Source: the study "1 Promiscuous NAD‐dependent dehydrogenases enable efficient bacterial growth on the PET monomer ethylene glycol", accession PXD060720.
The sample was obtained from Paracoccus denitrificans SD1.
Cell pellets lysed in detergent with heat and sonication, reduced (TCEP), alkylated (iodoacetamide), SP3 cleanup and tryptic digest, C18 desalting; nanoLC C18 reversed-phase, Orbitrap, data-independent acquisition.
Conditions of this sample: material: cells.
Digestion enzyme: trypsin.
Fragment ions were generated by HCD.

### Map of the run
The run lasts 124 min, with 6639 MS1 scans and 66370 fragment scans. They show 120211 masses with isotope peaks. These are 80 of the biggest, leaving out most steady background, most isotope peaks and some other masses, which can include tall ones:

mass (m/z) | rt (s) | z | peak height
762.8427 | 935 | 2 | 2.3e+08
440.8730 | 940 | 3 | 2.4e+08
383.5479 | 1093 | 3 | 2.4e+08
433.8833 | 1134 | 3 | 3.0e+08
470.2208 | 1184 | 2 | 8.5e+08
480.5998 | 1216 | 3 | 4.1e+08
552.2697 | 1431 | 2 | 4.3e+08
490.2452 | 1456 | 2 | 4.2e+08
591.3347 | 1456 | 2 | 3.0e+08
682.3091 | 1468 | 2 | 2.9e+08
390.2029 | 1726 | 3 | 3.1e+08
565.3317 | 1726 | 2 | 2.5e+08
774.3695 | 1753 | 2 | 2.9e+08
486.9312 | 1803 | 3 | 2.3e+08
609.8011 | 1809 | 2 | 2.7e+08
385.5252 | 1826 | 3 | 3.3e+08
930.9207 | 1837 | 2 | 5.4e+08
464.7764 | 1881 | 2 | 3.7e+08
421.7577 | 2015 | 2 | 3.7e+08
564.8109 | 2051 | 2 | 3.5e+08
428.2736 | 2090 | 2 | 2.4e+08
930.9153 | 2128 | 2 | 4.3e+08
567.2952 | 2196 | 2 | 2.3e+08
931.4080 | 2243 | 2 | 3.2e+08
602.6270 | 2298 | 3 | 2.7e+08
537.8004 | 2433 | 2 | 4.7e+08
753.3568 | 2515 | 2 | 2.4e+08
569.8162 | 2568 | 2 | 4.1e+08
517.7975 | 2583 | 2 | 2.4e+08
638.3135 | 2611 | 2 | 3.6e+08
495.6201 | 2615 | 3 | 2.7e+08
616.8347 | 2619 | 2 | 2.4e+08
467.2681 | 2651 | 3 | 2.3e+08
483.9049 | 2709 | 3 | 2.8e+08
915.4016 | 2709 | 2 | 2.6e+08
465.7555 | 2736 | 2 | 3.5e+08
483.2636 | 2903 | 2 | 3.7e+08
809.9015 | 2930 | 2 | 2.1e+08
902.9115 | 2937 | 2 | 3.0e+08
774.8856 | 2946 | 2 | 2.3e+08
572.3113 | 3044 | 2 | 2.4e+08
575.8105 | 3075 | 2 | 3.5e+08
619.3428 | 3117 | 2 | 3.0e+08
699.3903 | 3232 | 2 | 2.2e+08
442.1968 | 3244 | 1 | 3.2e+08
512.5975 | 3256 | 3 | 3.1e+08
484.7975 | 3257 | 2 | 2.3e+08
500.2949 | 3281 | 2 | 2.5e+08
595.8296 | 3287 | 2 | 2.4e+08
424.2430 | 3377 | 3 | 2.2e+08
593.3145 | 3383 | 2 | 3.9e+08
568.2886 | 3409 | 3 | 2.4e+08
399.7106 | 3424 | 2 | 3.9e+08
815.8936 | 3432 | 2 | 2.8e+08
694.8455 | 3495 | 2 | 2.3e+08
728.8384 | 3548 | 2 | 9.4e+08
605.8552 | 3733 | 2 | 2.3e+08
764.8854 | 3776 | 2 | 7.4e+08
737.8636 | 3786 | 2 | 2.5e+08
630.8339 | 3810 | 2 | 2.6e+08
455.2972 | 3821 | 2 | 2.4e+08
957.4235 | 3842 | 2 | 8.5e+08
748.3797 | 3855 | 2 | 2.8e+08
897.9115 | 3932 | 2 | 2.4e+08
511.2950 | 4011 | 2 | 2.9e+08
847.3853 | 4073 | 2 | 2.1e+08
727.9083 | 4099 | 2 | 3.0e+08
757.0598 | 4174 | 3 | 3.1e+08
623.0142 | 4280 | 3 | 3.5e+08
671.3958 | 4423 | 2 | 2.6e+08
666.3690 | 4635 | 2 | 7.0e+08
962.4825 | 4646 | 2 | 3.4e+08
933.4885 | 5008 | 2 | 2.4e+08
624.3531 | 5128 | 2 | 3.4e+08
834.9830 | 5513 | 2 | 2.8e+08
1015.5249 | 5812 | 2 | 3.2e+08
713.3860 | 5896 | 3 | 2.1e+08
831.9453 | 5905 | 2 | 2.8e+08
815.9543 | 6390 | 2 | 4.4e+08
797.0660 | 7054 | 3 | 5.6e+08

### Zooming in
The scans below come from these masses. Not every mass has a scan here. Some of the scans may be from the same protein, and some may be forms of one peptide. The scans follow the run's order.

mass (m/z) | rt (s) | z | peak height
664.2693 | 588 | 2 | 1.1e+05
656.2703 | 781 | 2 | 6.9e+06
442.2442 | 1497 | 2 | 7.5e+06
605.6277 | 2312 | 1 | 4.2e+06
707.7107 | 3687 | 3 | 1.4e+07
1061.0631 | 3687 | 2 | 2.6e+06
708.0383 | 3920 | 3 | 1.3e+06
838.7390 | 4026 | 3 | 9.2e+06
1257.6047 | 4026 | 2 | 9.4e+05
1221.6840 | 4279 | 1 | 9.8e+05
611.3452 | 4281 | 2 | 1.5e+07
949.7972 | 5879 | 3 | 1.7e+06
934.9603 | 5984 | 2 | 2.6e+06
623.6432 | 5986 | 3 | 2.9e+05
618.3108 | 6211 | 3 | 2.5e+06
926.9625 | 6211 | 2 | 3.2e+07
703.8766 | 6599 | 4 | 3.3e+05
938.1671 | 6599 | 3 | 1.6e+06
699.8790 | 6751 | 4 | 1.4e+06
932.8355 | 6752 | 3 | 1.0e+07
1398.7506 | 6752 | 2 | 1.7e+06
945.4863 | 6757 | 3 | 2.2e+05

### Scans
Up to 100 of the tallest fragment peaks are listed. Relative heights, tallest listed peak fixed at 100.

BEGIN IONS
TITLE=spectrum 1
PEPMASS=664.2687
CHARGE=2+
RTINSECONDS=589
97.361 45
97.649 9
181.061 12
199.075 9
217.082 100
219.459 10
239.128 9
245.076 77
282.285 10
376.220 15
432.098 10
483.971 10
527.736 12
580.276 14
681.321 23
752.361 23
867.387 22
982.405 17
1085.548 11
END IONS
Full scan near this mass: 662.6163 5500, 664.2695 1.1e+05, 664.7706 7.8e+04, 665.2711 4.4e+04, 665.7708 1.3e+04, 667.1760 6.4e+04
Peptide call: DETDDATGM[Oxidation]TQK [near certain, 99%]
Protein: DNA-directed RNA polymerase subunit beta' (rpoC, A1B017)
Fragment matches: 376.220: y3 | 580.276: y5 | 681.321: y6 | 752.361: y7 | 867.387: y8 | 982.405: y9 | 245.076: b2 | 217.082: a2

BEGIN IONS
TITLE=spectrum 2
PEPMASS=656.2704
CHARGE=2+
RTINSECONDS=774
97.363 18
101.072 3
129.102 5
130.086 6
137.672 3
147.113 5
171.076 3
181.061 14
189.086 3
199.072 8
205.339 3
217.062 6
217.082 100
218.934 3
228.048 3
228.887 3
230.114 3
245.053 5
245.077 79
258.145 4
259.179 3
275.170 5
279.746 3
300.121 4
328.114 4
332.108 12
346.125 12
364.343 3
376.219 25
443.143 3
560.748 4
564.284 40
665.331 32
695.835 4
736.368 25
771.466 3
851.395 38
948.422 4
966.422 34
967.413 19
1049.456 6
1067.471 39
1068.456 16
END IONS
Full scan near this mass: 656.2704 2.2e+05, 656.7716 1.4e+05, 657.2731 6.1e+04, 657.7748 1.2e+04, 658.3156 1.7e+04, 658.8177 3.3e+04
Compared with scan 1, this peptide measures about 16.00 Da lighter. Shared peaks include that scan's b2 and y3. Moved by the same mass: scan 1's y5 to 564.284, y6 to 665.331, y7 to 736.368, y8 to 851.395, y9 to 966.422.
Peptide call: DETDDATGMTQK [near certain, 99%]
Protein: DNA-directed RNA polymerase subunit beta' (rpoC, A1B017)
Fragment matches: 147.113: y1 | 275.170: y2 | 376.219: y3 | 564.284: y5 | 665.331: y6 | 736.368: y7 | 851.395: y8 | 966.422: y9 | 1067.471: y10 | 245.077: b2 | 346.125: b3 | 129.102: y1-H2O | 130.086: y1-NH3 | 258.145: y2-NH3 | 1049.456: y10-H2O | 328.114: b3-H2O | 443.143: b4-H2O | 217.082: a2 | 230.114: internal TQ | 332.108: internal TDD | 101.072: immonium Q

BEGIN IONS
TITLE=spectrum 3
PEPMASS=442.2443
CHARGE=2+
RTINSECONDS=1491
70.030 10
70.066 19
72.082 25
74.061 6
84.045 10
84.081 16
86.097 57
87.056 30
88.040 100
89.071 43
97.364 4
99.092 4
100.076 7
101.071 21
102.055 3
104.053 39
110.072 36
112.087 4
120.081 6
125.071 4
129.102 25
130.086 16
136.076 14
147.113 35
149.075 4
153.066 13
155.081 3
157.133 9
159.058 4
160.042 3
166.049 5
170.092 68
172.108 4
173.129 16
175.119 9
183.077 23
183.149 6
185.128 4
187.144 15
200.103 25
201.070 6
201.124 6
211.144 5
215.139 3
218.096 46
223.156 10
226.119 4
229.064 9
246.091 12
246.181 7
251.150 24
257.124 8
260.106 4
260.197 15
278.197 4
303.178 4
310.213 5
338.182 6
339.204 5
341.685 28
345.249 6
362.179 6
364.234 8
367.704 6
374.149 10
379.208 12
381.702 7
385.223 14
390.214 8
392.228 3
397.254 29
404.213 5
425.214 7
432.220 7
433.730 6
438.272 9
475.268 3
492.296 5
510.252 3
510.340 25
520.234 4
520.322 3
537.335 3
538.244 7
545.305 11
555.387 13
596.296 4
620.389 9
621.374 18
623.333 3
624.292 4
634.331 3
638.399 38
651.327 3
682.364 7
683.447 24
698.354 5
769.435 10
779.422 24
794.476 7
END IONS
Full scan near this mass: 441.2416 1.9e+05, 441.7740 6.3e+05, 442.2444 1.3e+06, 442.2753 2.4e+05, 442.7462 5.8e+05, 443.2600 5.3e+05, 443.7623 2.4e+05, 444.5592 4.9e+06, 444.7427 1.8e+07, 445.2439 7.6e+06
Peptide call: NMQLHIK [near certain, 99%]
Protein: DNA-directed RNA polymerase subunit beta' (rpoC, A1B017)
Fragment matches: 147.113: y1 | 260.197: y2 | 397.254: y3 | 510.340: y4 | 638.399: y5 | 769.435: y6 | 385.223: y6++ | 246.091: b2 | 374.149: b3 | 624.292: b5 | 129.102: y1-H2O | 130.086: y1-NH3 | 621.374: y5-NH3 | 229.064: b2-NH3 | 87.056: a1 | 218.096: a2 | 596.296: a5 | 433.730: prec-NH3++ | 364.234: internal LHI | 379.208: internal QLH | 492.296: internal QLHI | 510.252: internal MQLH | 84.045: immonium Q-NH3 | 84.081: immonium K-NH3 | 86.097: immonium L/I | 101.071: immonium Q | 104.053: immonium M | 110.072: immonium H
Probably mixed in: AQGAPIVVK, 2+, precursor 441.77. Ions: 200.103: b2 | 246.181: y2 | 257.124: b3 | 345.249: y3 | 425.214: b5 | 555.387: y5 | 683.447: y7

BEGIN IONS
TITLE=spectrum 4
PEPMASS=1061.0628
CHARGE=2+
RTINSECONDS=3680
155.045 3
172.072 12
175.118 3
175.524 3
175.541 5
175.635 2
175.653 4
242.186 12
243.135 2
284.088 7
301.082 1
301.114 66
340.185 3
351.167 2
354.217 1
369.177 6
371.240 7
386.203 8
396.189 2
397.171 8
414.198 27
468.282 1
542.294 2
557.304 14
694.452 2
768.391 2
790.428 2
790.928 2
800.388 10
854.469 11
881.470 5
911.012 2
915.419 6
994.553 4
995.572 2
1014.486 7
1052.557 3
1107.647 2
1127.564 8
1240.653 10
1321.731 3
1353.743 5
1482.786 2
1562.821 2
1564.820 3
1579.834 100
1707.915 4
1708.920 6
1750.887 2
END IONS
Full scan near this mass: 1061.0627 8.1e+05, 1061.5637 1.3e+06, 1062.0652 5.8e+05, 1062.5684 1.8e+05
Peptide call: GNELKPEIIIVDQDGEPVR [near certain, 99%]
Protein: DNA-directed RNA polymerase subunit beta' (rpoC, A1B017)
Fragment matches: 175.118: y1 | 371.240: y3 | 557.304: y5 | 800.388: y7 | 915.419: y8 | 1014.486: y9 | 1127.564: y10 | 1240.653: y11 | 1353.743: y12 | 1482.786: y13 | 1579.834: y14 | 790.428: y14++ | 1707.915: y15 | 854.469: y15++ | 911.012: y16++ | 172.072: b2 | 301.114: b3 | 414.198: b4 | 542.294: b5 | 768.391: b7 | 881.470: b8 | 994.553: b9 | 1107.647: b10 | 1321.731: b12 | 1564.820: b14 | 1750.887: b16 | 354.217: y3-NH3 | 1562.821: y14-NH3 | 155.045: b2-NH3 | 284.088: b3-NH3 | 396.189: b4-H2O | 397.171: b4-NH3 | 386.203: a4 | 1052.557: prec-NH3++ | 242.186: internal LK | 243.135: internal EL | 340.185: internal PEI | 468.282: internal ELKP | 790.928: y14++ iso1 | 1708.920: y15 iso1

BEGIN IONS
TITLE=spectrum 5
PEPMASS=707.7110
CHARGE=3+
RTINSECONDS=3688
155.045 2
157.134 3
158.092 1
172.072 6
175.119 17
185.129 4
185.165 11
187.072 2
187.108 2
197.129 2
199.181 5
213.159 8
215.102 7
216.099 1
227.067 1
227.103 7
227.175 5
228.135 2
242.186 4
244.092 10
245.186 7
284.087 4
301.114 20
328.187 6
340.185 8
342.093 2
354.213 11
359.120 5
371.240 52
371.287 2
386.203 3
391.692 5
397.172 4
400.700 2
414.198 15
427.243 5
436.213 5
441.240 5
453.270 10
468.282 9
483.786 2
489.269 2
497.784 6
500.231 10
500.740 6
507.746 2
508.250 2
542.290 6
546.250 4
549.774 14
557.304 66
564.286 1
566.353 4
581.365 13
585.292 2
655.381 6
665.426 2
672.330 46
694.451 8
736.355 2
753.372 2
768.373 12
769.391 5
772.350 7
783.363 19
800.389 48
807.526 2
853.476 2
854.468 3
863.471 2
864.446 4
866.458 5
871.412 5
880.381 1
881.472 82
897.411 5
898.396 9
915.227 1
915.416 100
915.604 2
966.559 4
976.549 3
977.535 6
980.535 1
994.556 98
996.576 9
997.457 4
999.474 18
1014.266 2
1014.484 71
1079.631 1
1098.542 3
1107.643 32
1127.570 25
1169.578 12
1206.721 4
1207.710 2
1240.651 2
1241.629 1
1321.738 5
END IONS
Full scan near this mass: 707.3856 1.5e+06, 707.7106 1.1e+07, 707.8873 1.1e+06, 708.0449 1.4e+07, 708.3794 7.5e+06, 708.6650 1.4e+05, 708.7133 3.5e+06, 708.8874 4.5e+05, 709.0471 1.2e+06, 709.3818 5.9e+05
The same neutral mass as scan 4, at another charge and at about the same time. Shared peaks include that scan's y3, y5, y7, y8, y9, y10, y11 and y15++.
Peptide call: GNELKPEIIIVDQDGEPVR [near certain, 99%]
Protein: DNA-directed RNA polymerase subunit beta' (rpoC, A1B017)
Fragment matches: 175.119: y1 | 371.240: y3 | 557.304: y5 | 672.330: y6 | 800.389: y7 | 400.700: y7++ | 915.416: y8 | 1014.484: y9 | 507.746: y9++ | 1127.570: y10 | 564.286: y10++ | 1240.651: y11 | 854.468: y15++ | 172.072: b2 | 301.114: b3 | 414.198: b4 | 542.290: b5 | 881.472: b8 | 441.240: b8++ | 994.556: b9 | 497.784: b9++ | 1107.643: b10 | 1321.738: b12 | 158.092: y1-NH3 | 354.213: y3-NH3 | 783.363: y7-NH3 | 391.692: y7-H2O++ | 897.411: y8-H2O | 898.396: y8-NH3 | 997.457: y9-NH3 | 155.045: b2-NH3 | 284.087: b3-NH3 | 397.172: b4-NH3 | 864.446: b8-NH3 | 976.549: b9-H2O | 977.535: b9-NH3 | 489.269: b9-NH3++ | 386.203: a4 | 853.476: a8 | 966.559: a9 | 185.165: internal IV-CO | 187.072: internal GE | 187.108: internal VD-CO | 197.129: internal PV | 199.181: internal II-CO | 213.159: internal IV | 215.102: internal VD | 216.099: internal NE-CO | 227.103: internal PE | 227.175: internal II | 242.186: internal LK | 244.092: internal NE | 328.187: internal IVD | 340.185: internal PEI | 359.120: internal DQD | 453.270: internal PEII | 468.282: internal ELKP | 566.353: internal PEIII | 665.426: internal PEIIIV

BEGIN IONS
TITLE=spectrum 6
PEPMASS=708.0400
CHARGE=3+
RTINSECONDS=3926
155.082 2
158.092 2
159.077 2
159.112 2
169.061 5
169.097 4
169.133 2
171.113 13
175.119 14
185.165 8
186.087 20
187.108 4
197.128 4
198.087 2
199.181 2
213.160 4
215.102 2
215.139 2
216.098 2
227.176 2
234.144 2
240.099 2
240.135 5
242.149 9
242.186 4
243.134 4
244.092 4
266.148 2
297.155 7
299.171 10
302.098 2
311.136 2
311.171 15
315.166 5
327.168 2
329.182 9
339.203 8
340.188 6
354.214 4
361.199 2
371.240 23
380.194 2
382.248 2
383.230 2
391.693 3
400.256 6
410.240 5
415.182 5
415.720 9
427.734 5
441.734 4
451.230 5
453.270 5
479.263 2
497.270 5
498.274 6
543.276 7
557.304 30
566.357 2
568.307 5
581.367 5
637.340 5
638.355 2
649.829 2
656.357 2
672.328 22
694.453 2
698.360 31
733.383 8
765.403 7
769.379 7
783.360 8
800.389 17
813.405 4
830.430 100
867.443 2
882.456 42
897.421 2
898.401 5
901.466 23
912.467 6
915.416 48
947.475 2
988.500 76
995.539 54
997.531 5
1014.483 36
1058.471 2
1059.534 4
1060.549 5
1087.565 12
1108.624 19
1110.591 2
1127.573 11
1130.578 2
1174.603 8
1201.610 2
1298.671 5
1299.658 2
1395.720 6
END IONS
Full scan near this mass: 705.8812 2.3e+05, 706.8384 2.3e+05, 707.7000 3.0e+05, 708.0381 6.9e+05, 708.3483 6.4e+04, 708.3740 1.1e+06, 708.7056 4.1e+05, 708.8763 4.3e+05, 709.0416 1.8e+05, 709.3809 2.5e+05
Relative to scan 5, the neutral mass is about 0.99 Da heavier. Recurring here: scan 5's y1, y3, y5, y6, y7, y8, y9 and y10. Shifted by that mass, divided by the ion's charge: that scan's b3 to 302.098, b4 to 415.182, b5 to 543.276, b8 to 882.456, b8++ to 441.734.
Peptide call: GN[Deamidated]ELKPEIIIVDQDGEPVR [near certain, 98%]
Protein: DNA-directed RNA polymerase subunit beta' (rpoC, A1B017)
Fragment matches: 175.119: y1 | 371.240: y3 | 557.304: y5 | 672.328: y6 | 800.389: y7 | 915.416: y8 | 1014.483: y9 | 1127.573: y10 | 302.098: b3 | 415.182: b4 | 543.276: b5 | 769.379: b7 | 882.456: b8 | 441.734: b8++ | 995.539: b9 | 498.274: b9++ | 1108.624: b10 | 158.092: y1-NH3 | 354.214: y3-NH3 | 783.360: y7-NH3 | 391.693: y7-H2O++ | 733.383: y13-NH3++ | 169.133: internal PV-CO | 185.165: internal IV-CO | 187.108: internal VD-CO | 197.128: internal PV | 199.181: internal II-CO | 213.160: internal IV | 215.102: internal VD | 215.139: internal EL-CO | 216.098: internal DQ-CO | 227.176: internal II | 242.186: internal LK | 243.134: internal EL | 244.092: internal DQ | 340.188: internal PEI | 453.270: internal PEII | 566.357: internal PEIII

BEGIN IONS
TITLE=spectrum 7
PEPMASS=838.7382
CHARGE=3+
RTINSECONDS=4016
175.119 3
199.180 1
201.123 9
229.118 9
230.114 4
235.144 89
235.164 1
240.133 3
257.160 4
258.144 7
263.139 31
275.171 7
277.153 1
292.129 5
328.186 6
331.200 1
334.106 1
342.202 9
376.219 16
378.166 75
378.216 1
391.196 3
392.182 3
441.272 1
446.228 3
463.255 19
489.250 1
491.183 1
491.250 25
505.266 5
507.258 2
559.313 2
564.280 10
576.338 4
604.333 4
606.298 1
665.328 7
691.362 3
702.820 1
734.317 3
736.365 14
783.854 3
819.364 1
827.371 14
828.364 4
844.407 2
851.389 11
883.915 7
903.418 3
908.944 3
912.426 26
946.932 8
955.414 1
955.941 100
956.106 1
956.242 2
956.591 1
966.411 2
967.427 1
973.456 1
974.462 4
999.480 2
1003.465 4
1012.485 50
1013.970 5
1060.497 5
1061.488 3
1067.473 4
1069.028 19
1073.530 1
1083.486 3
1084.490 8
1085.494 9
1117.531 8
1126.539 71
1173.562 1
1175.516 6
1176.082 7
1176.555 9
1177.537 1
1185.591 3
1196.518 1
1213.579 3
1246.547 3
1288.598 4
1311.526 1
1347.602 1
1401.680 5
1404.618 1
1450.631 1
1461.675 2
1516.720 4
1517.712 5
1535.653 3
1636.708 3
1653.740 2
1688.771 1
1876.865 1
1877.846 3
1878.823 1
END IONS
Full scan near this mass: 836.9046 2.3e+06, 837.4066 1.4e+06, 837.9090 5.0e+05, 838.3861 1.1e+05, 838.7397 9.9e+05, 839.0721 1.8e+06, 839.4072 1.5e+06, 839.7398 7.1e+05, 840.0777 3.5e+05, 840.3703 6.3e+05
Against scan 2, this peptide measures about 1202.67 Da heavier. The peaks in common include scan 2's y2, y3, y5, y6, y7, y8, y9 and y10.
Peptide call: YVDLISGISVRDETDDATGMTQK [near certain, 99%]
Protein: DNA-directed RNA polymerase subunit beta' (rpoC, A1B017)
Fragment matches: 275.171: y2 | 376.219: y3 | 507.258: y4 | 564.280: y5 | 665.328: y6 | 736.365: y7 | 851.389: y8 | 966.411: y9 | 1067.473: y10 | 1196.518: y11 | 1311.526: y12 | 734.317: y13++ | 783.854: y14++ | 1653.740: y15 | 827.371: y15++ | 883.915: y16++ | 912.426: y17++ | 955.941: y18++ | 1012.485: y19++ | 1069.028: y20++ | 1126.539: y21++ | 1176.082: y22++ | 263.139: b2 | 378.166: b3 | 491.250: b4 | 604.333: b5 | 691.362: b6 | 257.160: y2-H2O | 258.144: y2-NH3 | 489.250: y4-H2O | 1636.708: y15-NH3 | 903.418: y17-H2O++ | 946.932: y18-H2O++ | 1117.531: y21-H2O++ | 1061.488: b20-NH3++ | 235.144: a2 | 463.255: a4 | 576.338: a5 | 201.123: internal IS | 229.118: internal DL | 230.114: internal TQ | 328.186: internal VDL | 342.202: internal DLI | 441.272: internal VDLI

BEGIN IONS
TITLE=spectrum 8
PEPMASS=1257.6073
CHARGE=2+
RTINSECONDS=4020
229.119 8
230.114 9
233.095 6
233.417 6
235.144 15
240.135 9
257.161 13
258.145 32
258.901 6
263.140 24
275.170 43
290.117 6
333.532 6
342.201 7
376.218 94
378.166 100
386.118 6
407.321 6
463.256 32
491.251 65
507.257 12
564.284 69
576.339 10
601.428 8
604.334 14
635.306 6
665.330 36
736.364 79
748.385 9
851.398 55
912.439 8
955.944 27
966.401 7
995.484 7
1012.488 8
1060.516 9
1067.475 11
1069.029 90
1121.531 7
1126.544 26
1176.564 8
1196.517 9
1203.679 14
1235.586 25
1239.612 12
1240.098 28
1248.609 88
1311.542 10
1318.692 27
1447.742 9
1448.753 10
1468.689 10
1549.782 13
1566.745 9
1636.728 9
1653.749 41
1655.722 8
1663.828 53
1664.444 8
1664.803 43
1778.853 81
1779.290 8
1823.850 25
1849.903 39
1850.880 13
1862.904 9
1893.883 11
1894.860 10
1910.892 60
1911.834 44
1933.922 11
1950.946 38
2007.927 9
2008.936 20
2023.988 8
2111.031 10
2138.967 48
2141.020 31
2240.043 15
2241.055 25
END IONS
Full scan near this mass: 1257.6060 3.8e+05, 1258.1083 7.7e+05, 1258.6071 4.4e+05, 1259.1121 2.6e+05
Same neutral mass as scan 7, in a different charge state and at about the same time. Shared peaks include that scan's y11, y12, y15, y17++, y18++, y19++, y20++ and y21++.
Peptide call: YVDLISGISVRDETDDATGMTQK [near certain, 99%]
Protein: DNA-directed RNA polymerase subunit beta' (rpoC, A1B017)
Fragment matches: 275.170: y2 | 376.218: y3 | 507.257: y4 | 564.284: y5 | 665.330: y6 | 736.364: y7 | 851.398: y8 | 1067.475: y10 | 1196.517: y11 | 1311.542: y12 | 1653.749: y15 | 1823.850: y17 | 912.439: y17++ | 1910.892: y18 | 955.944: y18++ | 2023.988: y19 | 1012.488: y19++ | 1069.029: y20++ | 1126.544: y21++ | 263.140: b2 | 378.166: b3 | 491.251: b4 | 604.334: b5 | 748.385: b7 | 1203.679: b11 | 1318.692: b12 | 1447.742: b13 | 1663.828: b15 | 1778.853: b16 | 1849.903: b17 | 1950.946: b18 | 2007.927: b19 | 2138.967: b20 | 2240.043: b21 | 257.161: y2-H2O | 258.145: y2-NH3 | 1636.728: y15-NH3 | 1893.883: y18-NH3 | 1060.516: y20-NH3++ | 1933.922: b18-NH3 | 995.484: b19-H2O++ | 235.144: a2 | 463.256: a4 | 576.339: a5 | 1248.609: prec-H2O++ | 229.119: internal DL | 230.114: internal TQ | 233.095: internal MT | 290.117: internal TGM | 342.201: internal DLI | 1448.753: b13 iso1 | 2008.936: b19 iso1 | 2241.055: b21 iso1

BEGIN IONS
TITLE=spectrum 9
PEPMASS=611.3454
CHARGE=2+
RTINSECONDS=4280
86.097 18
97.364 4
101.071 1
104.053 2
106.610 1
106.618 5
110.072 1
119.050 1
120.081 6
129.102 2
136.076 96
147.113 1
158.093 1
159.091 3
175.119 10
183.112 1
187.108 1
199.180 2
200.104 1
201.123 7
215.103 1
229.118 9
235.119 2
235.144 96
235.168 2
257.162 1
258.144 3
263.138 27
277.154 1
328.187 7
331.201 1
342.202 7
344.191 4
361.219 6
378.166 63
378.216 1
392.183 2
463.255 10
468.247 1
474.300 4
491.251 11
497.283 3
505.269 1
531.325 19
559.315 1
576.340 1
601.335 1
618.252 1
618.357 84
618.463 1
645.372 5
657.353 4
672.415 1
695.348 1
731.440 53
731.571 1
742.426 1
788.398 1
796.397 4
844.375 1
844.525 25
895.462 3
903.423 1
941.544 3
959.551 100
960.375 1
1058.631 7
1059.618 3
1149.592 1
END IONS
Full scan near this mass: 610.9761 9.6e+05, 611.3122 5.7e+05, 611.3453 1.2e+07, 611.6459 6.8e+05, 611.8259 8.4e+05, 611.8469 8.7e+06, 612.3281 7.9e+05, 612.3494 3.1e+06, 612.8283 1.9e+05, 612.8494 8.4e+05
Compared with scan 7, this peptide measures about 1292.52 Da lighter. The peaks in common include scan 7's b2, b3 and b4. Shifted by that mass: scan 7's y15 to 361.219 (y3 here).
Peptide call: YVDLISGISVR [near certain, 99%]
Protein: DNA-directed RNA polymerase subunit beta' (rpoC, A1B017)
Fragment matches: 175.119: y1 | 361.219: y3 | 474.300: y4 | 531.325: y5 | 618.357: y6 | 731.440: y7 | 844.525: y8 | 959.551: y9 | 263.138: b2 | 378.166: b3 | 491.251: b4 | 158.093: y1-NH3 | 257.162: y2-NH3 | 344.191: y3-NH3 | 601.335: y6-NH3 | 941.544: y9-H2O | 235.144: a2 | 463.255: a4 | 183.112: internal IS-H2O | 187.108: internal SV | 201.123: internal IS | 215.103: internal VD | 229.118: internal DL | 258.144: internal ISG | 328.187: internal VDL | 342.202: internal DLI | 86.097: immonium L/I | 136.076: immonium Y

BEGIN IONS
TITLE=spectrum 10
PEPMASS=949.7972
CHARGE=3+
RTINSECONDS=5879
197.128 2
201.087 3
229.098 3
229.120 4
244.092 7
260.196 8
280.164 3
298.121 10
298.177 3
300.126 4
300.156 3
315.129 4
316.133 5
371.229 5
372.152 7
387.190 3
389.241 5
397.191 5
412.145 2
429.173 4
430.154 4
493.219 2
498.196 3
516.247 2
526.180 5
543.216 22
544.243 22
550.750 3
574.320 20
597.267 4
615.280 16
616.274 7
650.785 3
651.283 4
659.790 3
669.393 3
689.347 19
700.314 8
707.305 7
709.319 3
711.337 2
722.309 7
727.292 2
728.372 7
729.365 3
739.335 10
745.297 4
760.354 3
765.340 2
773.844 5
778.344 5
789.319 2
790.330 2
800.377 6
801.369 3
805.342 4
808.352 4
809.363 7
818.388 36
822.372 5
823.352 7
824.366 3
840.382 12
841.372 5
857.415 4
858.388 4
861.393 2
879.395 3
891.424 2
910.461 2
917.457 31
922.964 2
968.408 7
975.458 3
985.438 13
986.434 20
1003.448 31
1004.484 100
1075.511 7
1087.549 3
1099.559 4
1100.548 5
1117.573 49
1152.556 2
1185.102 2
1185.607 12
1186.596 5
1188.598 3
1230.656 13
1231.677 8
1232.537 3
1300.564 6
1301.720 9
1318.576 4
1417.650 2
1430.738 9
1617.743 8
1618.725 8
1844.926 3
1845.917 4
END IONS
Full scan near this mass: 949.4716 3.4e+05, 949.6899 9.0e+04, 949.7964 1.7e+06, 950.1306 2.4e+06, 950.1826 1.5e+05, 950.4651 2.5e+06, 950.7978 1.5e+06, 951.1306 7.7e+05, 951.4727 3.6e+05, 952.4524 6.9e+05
Peptide call: NEQGNPVTYPMSVEAILSVEDGQEIK [near certain, 99%]
Protein: DNA-directed RNA polymerase subunit beta' (rpoC, A1B017)
Fragment matches: 260.196: y2 | 389.241: y3 | 574.320: y5 | 689.347: y6 | 818.388: y7 | 917.457: y8 | 1004.484: y9 | 1117.573: y10 | 1230.656: y11 | 1430.738: y13 | 1844.926: y17 | 922.964: y17++ | 244.092: b2 | 372.152: b3 | 429.173: b4 | 543.216: b5 | 739.335: b7 | 840.382: b8 | 1003.448: b9 | 1318.576: b12 | 1417.650: b13 | 371.229: y3-H2O | 800.377: y7-H2O | 801.369: y7-NH3 | 1099.559: y10-H2O | 1100.548: y10-NH3 | 412.145: b4-NH3 | 722.309: b7-NH3 | 822.372: b8-H2O | 823.352: b8-NH3 | 985.438: b9-H2O | 1300.564: b12-H2O | 711.337: a7 | 975.458: a9 | 197.128: internal PV | 201.087: internal EA | 229.120: internal VE | 280.164: internal PVT-H2O | 298.121: internal PMS-H2O | 298.177: internal PVT | 300.156: internal VEA | 315.129: internal EQG | 316.133: internal PMS | 387.190: internal SVEA | 430.154: internal EDGQ | 544.243: internal PMSVE | 615.280: internal PMSVEA | 1845.917: y17 iso1

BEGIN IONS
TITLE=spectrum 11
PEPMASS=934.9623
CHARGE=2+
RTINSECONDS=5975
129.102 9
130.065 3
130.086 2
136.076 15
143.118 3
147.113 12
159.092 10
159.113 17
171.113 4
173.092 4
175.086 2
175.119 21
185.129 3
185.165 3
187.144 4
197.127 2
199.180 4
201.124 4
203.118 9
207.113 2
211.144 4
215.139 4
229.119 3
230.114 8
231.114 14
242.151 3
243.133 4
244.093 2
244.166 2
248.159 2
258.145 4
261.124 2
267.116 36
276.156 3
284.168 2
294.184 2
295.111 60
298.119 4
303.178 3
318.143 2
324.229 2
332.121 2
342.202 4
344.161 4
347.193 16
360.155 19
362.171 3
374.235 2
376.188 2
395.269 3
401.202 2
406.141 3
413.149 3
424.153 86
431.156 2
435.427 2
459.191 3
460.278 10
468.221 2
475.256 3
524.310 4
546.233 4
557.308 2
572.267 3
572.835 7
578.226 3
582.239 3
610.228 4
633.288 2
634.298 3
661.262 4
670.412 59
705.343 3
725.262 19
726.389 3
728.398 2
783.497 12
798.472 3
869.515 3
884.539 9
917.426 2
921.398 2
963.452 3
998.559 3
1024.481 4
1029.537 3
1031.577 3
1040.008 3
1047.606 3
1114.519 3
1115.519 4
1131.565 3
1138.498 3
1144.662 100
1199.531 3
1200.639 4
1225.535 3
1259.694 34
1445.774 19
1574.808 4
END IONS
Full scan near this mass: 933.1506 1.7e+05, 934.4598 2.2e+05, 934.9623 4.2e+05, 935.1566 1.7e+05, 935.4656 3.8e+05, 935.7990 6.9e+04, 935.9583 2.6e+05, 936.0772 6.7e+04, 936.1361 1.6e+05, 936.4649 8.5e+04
Peptide call: M[Oxidation]FEWDPYTLPIIAEK [near certain, 99%]
Protein: DNA-directed RNA polymerase subunit beta' (rpoC, A1B017)
Fragment matches: 147.113: y1 | 276.156: y2 | 347.193: y3 | 460.278: y4 | 670.412: y6 | 783.497: y7 | 884.539: y8 | 1047.606: y9 | 524.310: y9++ | 1144.662: y10 | 572.835: y10++ | 1259.694: y11 | 1445.774: y12 | 1574.808: y13 | 295.111: b2 | 424.153: b3 | 610.228: b4 | 725.262: b5 | 129.102: y1-H2O | 130.086: y1-NH3 | 258.145: y2-H2O | 231.114: b2-CH4SO | 360.155: b3-CH4SO | 406.141: b3-H2O | 546.233: b4-CH4SO | 661.262: b5-CH4SO | 267.116: a2 | 582.239: a4 | 185.129: internal IA | 187.144: internal TL-CO | 197.127: internal TL-H2O | 211.144: internal LP | 215.139: internal TL | 261.124: internal PY | 324.229: internal LPI | 344.161: internal PYT-H2O | 362.171: internal PYT | 431.156: internal EWD | 475.256: internal PYTL | 578.226: internal FEWD | 136.076: immonium Y | 159.092: immonium W

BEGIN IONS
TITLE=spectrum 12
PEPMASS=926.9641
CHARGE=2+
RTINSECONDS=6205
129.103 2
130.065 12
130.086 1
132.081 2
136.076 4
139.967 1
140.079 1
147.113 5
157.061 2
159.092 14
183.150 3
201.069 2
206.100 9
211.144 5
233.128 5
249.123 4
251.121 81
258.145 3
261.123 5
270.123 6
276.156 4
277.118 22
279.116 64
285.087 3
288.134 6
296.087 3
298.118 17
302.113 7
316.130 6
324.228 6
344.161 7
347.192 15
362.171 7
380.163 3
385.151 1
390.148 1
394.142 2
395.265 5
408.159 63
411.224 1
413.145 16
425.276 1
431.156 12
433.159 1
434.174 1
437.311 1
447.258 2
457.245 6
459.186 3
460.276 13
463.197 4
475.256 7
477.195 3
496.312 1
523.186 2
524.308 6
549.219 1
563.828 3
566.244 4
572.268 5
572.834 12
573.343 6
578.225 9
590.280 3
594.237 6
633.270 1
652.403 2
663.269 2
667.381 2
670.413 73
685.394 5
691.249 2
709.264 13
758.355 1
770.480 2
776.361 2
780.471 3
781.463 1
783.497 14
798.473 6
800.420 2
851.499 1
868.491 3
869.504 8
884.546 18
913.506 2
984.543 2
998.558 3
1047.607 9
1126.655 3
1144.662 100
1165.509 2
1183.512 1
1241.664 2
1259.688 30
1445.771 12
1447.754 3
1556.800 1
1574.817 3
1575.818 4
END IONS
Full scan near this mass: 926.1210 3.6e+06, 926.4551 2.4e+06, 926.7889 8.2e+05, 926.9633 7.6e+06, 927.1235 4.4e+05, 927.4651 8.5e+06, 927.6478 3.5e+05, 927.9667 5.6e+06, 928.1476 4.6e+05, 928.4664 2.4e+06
Relative to scan 11, the neutral mass is about 16.00 Da lighter. The peaks in common include that scan's y8, y9, y9++, y10, y10++, y11, y12 and y13. Moved by the same mass: scan 11's b2 to 279.116, b3 to 408.159, b4 to 594.237, b5 to 709.264.
Peptide call: MFEWDPYTLPIIAEK [near certain, 99%]
Protein: DNA-directed RNA polymerase subunit beta' (rpoC, A1B017)
Fragment matches: 147.113: y1 | 276.156: y2 | 347.192: y3 | 460.276: y4 | 670.413: y6 | 783.497: y7 | 884.546: y8 | 1047.607: y9 | 524.308: y9++ | 1144.662: y10 | 572.834: y10++ | 1259.688: y11 | 1445.771: y12 | 1574.817: y13 | 279.116: b2 | 408.159: b3 | 594.237: b4 | 709.264: b5 | 1183.512: b9 | 129.103: y1-H2O | 130.086: y1-NH3 | 258.145: y2-H2O | 652.403: y6-H2O | 1126.655: y10-H2O | 563.828: y10-H2O++ | 1556.800: y13-H2O | 390.148: b3-H2O | 691.249: b5-H2O | 1165.509: b9-H2O | 251.121: a2 | 380.163: a3 | 566.244: a4 | 183.150: internal LP-CO | 211.144: internal LP | 233.128: internal PY-CO | 249.123: internal FE-CO | 261.123: internal PY | 277.118: internal FE | 288.134: internal EW-CO | 298.118: internal EW-H2O | 302.113: internal WD | 316.130: internal EW | 324.228: internal LPI | 344.161: internal PYT-H2O | 362.171: internal PYT | 395.265: internal PIIA | 413.145: internal EWD-H2O | 425.276: internal TLPI | 431.156: internal EWD | 437.311: internal LPII | 463.197: internal FEW | 475.256: internal PYTL | 477.195: internal DPYT | 578.225: internal FEWD | 685.394: internal PYTLPI | 136.076: immonium Y | 159.092: immonium W | 1575.818: y13 iso1

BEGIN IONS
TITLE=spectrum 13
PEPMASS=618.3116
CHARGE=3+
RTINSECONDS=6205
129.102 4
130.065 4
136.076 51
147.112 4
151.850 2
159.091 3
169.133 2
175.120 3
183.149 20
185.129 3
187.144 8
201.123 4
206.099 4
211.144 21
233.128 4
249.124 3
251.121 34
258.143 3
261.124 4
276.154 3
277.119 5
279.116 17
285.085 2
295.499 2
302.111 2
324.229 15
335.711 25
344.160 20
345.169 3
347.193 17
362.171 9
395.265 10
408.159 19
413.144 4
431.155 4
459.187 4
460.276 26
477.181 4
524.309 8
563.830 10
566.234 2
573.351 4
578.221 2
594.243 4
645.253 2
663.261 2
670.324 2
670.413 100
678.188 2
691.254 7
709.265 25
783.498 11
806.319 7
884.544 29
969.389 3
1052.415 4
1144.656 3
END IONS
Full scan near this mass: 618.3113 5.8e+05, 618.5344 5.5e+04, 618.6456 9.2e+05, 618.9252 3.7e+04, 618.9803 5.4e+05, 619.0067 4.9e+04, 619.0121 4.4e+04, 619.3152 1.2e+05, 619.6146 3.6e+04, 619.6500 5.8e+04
The same neutral mass as scan 12, at another charge and at about the same time. The peaks in common include that scan's y2, y3, y4, y6, y7, y8, y9++ and y10.
Peptide call: MFEWDPYTLPIIAEK [near certain, 99%]
Protein: DNA-directed RNA polymerase subunit beta' (rpoC, A1B017)
Fragment matches: 147.112: y1 | 276.154: y2 | 347.193: y3 | 460.276: y4 | 670.413: y6 | 335.711: y6++ | 783.498: y7 | 884.544: y8 | 524.309: y9++ | 1144.656: y10 | 279.116: b2 | 408.159: b3 | 594.243: b4 | 709.265: b5 | 806.319: b6 | 969.389: b7 | 129.102: y1-H2O | 258.143: y2-H2O | 563.830: y10-H2O++ | 691.254: b5-H2O | 1052.415: b8-H2O | 251.121: a2 | 183.149: internal LP-CO | 185.129: internal IA | 211.144: internal LP | 233.128: internal PY-CO | 249.124: internal FE-CO | 261.124: internal PY | 277.119: internal FE | 302.111: internal WD | 324.229: internal LPI | 344.160: internal PYT-H2O | 362.171: internal PYT | 395.265: internal PIIA | 413.144: internal EWD-H2O | 431.155: internal EWD | 578.221: internal FEWD | 136.076: immonium Y | 159.091: immonium W

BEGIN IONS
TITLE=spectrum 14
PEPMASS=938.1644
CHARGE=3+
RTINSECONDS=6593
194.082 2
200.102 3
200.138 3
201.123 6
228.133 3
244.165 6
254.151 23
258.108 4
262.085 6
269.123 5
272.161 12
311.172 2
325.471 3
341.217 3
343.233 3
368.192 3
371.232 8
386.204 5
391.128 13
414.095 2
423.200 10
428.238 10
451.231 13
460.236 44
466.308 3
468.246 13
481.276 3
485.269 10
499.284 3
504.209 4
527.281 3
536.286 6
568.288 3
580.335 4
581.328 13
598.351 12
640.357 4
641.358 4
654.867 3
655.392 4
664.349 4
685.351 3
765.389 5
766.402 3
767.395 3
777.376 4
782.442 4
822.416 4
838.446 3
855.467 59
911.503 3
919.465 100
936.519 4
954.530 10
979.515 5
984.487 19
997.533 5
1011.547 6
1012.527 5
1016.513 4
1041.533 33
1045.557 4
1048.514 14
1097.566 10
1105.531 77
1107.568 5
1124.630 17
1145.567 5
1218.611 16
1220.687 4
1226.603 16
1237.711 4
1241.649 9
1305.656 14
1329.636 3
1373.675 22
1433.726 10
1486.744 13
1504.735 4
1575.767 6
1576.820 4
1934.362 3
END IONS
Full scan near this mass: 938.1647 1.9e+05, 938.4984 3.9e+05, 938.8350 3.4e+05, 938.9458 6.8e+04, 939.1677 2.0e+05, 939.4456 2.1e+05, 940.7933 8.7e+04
Peptide call: GTLVNIGEAVGIIAAQSIGEPGTQLTM[Oxidation]R [near certain, 99%]
Protein: DNA-directed RNA polymerase subunit beta' (rpoC, A1B017)
Fragment matches: 423.200: y3 | 536.286: y4 | 664.349: y5 | 765.389: y6 | 822.416: y7 | 919.465: y8 | 460.236: y8++ | 1048.514: y9 | 1105.531: y10 | 1218.611: y11 | 1305.656: y12 | 1433.726: y13 | 1504.735: y14 | 1575.767: y15 | 979.515: y19++ | 272.161: b3 | 371.232: b4 | 485.269: b5 | 598.351: b6 | 855.467: b9 | 954.530: b10 | 1011.547: b11 | 1124.630: b12 | 1237.711: b13 | 428.238: y8-CH4SO++ | 451.231: y8-H2O++ | 1041.533: y10-CH4SO | 1241.649: y12-CH4SO | 1486.744: y14-H2O | 254.151: b3-H2O | 468.246: b5-NH3 | 580.335: b6-H2O | 581.328: b6-NH3 | 766.402: b8-H2O | 767.395: b8-NH3 | 838.446: b9-NH3 | 936.519: b10-H2O | 1220.687: b13-NH3 | 244.165: a3 | 343.233: a4 | 200.102: internal AQ | 200.138: internal NI-CO | 201.123: internal SI | 228.133: internal NI | 258.108: internal GEA | 341.217: internal AVGI | 386.204: internal QSIG

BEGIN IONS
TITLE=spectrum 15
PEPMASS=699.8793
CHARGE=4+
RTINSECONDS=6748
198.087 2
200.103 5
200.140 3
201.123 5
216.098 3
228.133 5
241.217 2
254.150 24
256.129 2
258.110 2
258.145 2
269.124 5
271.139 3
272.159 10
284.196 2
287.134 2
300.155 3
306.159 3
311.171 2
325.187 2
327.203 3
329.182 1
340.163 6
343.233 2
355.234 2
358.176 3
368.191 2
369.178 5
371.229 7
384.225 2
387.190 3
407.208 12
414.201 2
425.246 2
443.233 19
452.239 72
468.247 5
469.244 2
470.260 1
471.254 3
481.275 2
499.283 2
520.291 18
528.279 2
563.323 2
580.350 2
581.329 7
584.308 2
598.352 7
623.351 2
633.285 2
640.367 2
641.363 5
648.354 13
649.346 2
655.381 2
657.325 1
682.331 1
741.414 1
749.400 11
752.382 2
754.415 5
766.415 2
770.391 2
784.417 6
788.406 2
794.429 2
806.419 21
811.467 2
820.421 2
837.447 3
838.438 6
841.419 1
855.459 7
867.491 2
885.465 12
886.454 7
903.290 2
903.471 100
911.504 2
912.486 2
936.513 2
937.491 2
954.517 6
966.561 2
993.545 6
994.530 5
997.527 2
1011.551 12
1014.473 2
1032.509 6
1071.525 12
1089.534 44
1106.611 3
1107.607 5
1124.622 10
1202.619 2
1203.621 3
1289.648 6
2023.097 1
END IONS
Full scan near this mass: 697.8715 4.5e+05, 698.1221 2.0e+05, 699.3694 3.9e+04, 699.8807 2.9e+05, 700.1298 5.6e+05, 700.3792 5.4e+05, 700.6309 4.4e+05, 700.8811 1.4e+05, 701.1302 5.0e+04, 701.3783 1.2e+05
Against scan 14, this peptide measures about 15.98 Da lighter. Shared peaks include scan 14's b3, b4, b6, b9, b10, b11 and b12. Shifted by that mass: scan 14's y3 to 407.208, y4 to 520.291, y5 to 648.354, y6 to 749.400, y7 to 806.419.
Peptide call: GTLVNIGEAVGIIAAQSIGEPGTQLTMR [near certain, 99%]
Protein: DNA-directed RNA polymerase subunit beta' (rpoC, A1B017)
Fragment matches: 306.159: y2 | 407.208: y3 | 520.291: y4 | 648.354: y5 | 749.400: y6 | 806.419: y7 | 903.471: y8 | 452.239: y8++ | 1032.509: y9 | 1089.534: y10 | 1202.619: y11 | 1289.648: y12 | 272.159: b3 | 371.229: b4 | 598.352: b6 | 655.381: b7 | 784.417: b8 | 855.459: b9 | 954.517: b10 | 1011.551: b11 | 1124.622: b12 | 788.406: y7-H2O | 885.465: y8-H2O | 886.454: y8-NH3 | 443.233: y8-H2O++ | 1071.525: y10-H2O | 254.150: b3-H2O | 468.247: b5-NH3 | 580.350: b6-H2O | 581.329: b6-NH3 | 766.415: b8-H2O | 837.447: b9-H2O | 838.438: b9-NH3 | 936.513: b10-H2O | 937.491: b10-NH3 | 993.545: b11-H2O | 994.530: b11-NH3 | 1106.611: b12-H2O | 1107.607: b12-NH3 | 343.233: a4 | 198.087: internal QS-H2O | 200.103: internal AQ | 200.140: internal NI-CO | 201.123: internal SI | 216.098: internal QS | 228.133: internal NI | 256.129: internal PGT | 258.110: internal GEA | 258.145: internal SIG | 269.124: internal AQS-H2O | 271.139: internal AAQ | 284.196: internal GII | 287.134: internal AQS | 300.155: internal IGE | 311.171: internal QSI-H2O | 327.203: internal LVN | 329.182: internal QSI | 355.234: internal GIIA | 384.225: internal VNIG | 387.190: internal SIGE | 414.201: internal NIGE | 1203.621: y11 iso1

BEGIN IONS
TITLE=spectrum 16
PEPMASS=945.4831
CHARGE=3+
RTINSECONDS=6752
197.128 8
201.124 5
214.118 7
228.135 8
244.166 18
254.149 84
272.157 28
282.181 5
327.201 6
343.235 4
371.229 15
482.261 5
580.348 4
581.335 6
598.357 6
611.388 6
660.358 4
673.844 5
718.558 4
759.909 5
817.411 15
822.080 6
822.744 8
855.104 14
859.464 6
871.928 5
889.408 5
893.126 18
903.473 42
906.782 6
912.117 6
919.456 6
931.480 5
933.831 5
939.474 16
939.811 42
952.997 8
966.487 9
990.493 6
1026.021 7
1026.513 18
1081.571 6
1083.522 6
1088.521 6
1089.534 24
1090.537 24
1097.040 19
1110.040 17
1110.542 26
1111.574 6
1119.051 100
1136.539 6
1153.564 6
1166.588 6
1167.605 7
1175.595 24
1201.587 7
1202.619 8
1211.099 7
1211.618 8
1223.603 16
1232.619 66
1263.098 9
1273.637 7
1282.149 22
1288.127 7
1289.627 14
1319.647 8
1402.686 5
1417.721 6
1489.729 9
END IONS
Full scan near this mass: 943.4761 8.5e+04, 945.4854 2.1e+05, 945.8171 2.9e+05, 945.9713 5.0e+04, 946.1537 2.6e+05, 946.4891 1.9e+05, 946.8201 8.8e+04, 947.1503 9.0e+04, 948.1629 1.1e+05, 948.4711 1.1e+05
Peptide call: no confident match

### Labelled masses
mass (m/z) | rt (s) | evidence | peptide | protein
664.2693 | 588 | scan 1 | DETDDATGM[Oxidation]TQK | rpoC
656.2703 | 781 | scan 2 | DETDDATGMTQK | rpoC
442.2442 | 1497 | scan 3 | NMQLHIK | rpoC
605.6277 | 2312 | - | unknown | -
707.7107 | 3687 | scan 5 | GNELKPEIIIVDQDGEPVR | rpoC
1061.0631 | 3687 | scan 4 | GNELKPEIIIVDQDGEPVR | rpoC
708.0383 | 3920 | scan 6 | GN[Deamidated]ELKPEIIIVDQDGEPVR | rpoC
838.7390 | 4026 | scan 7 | YVDLISGISVRDETDDATGMTQK | rpoC
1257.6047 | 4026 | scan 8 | YVDLISGISVRDETDDATGMTQK | rpoC
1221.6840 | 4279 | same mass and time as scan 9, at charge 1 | YVDLISGISVR | rpoC
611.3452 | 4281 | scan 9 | YVDLISGISVR | rpoC
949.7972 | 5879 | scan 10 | NEQGNPVTYPMSVEAILSVEDGQEIK | rpoC
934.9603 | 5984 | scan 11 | M[Oxidation]FEWDPYTLPIIAEK | rpoC
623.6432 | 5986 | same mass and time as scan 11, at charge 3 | M[Oxidation]FEWDPYTLPIIAEK | rpoC
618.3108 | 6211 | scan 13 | MFEWDPYTLPIIAEK | rpoC
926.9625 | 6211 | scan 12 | MFEWDPYTLPIIAEK | rpoC
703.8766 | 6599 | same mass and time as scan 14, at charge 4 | GTLVNIGEAVGIIAAQSIGEPGTQLTM[Oxidation]R | rpoC
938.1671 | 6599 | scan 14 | GTLVNIGEAVGIIAAQSIGEPGTQLTM[Oxidation]R | rpoC
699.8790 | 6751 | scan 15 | GTLVNIGEAVGIIAAQSIGEPGTQLTMR | rpoC
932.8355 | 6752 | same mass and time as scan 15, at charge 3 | GTLVNIGEAVGIIAAQSIGEPGTQLTMR | rpoC
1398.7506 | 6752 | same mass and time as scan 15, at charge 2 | GTLVNIGEAVGIIAAQSIGEPGTQLTMR | rpoC
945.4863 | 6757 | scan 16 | unknown | -

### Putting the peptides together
- Scans 1, 2, 3, 4, 5, 6, 7, 8, 9, 10, 11, 12, 13, 14 and 15: 8 peptides of DNA-directed RNA polymerase subunit beta' (rpoC, A1B017). These scans cover residues 903-930, 975-981, 1013-1027, 1033-1055 and 1066-1110 of its 1402 residues.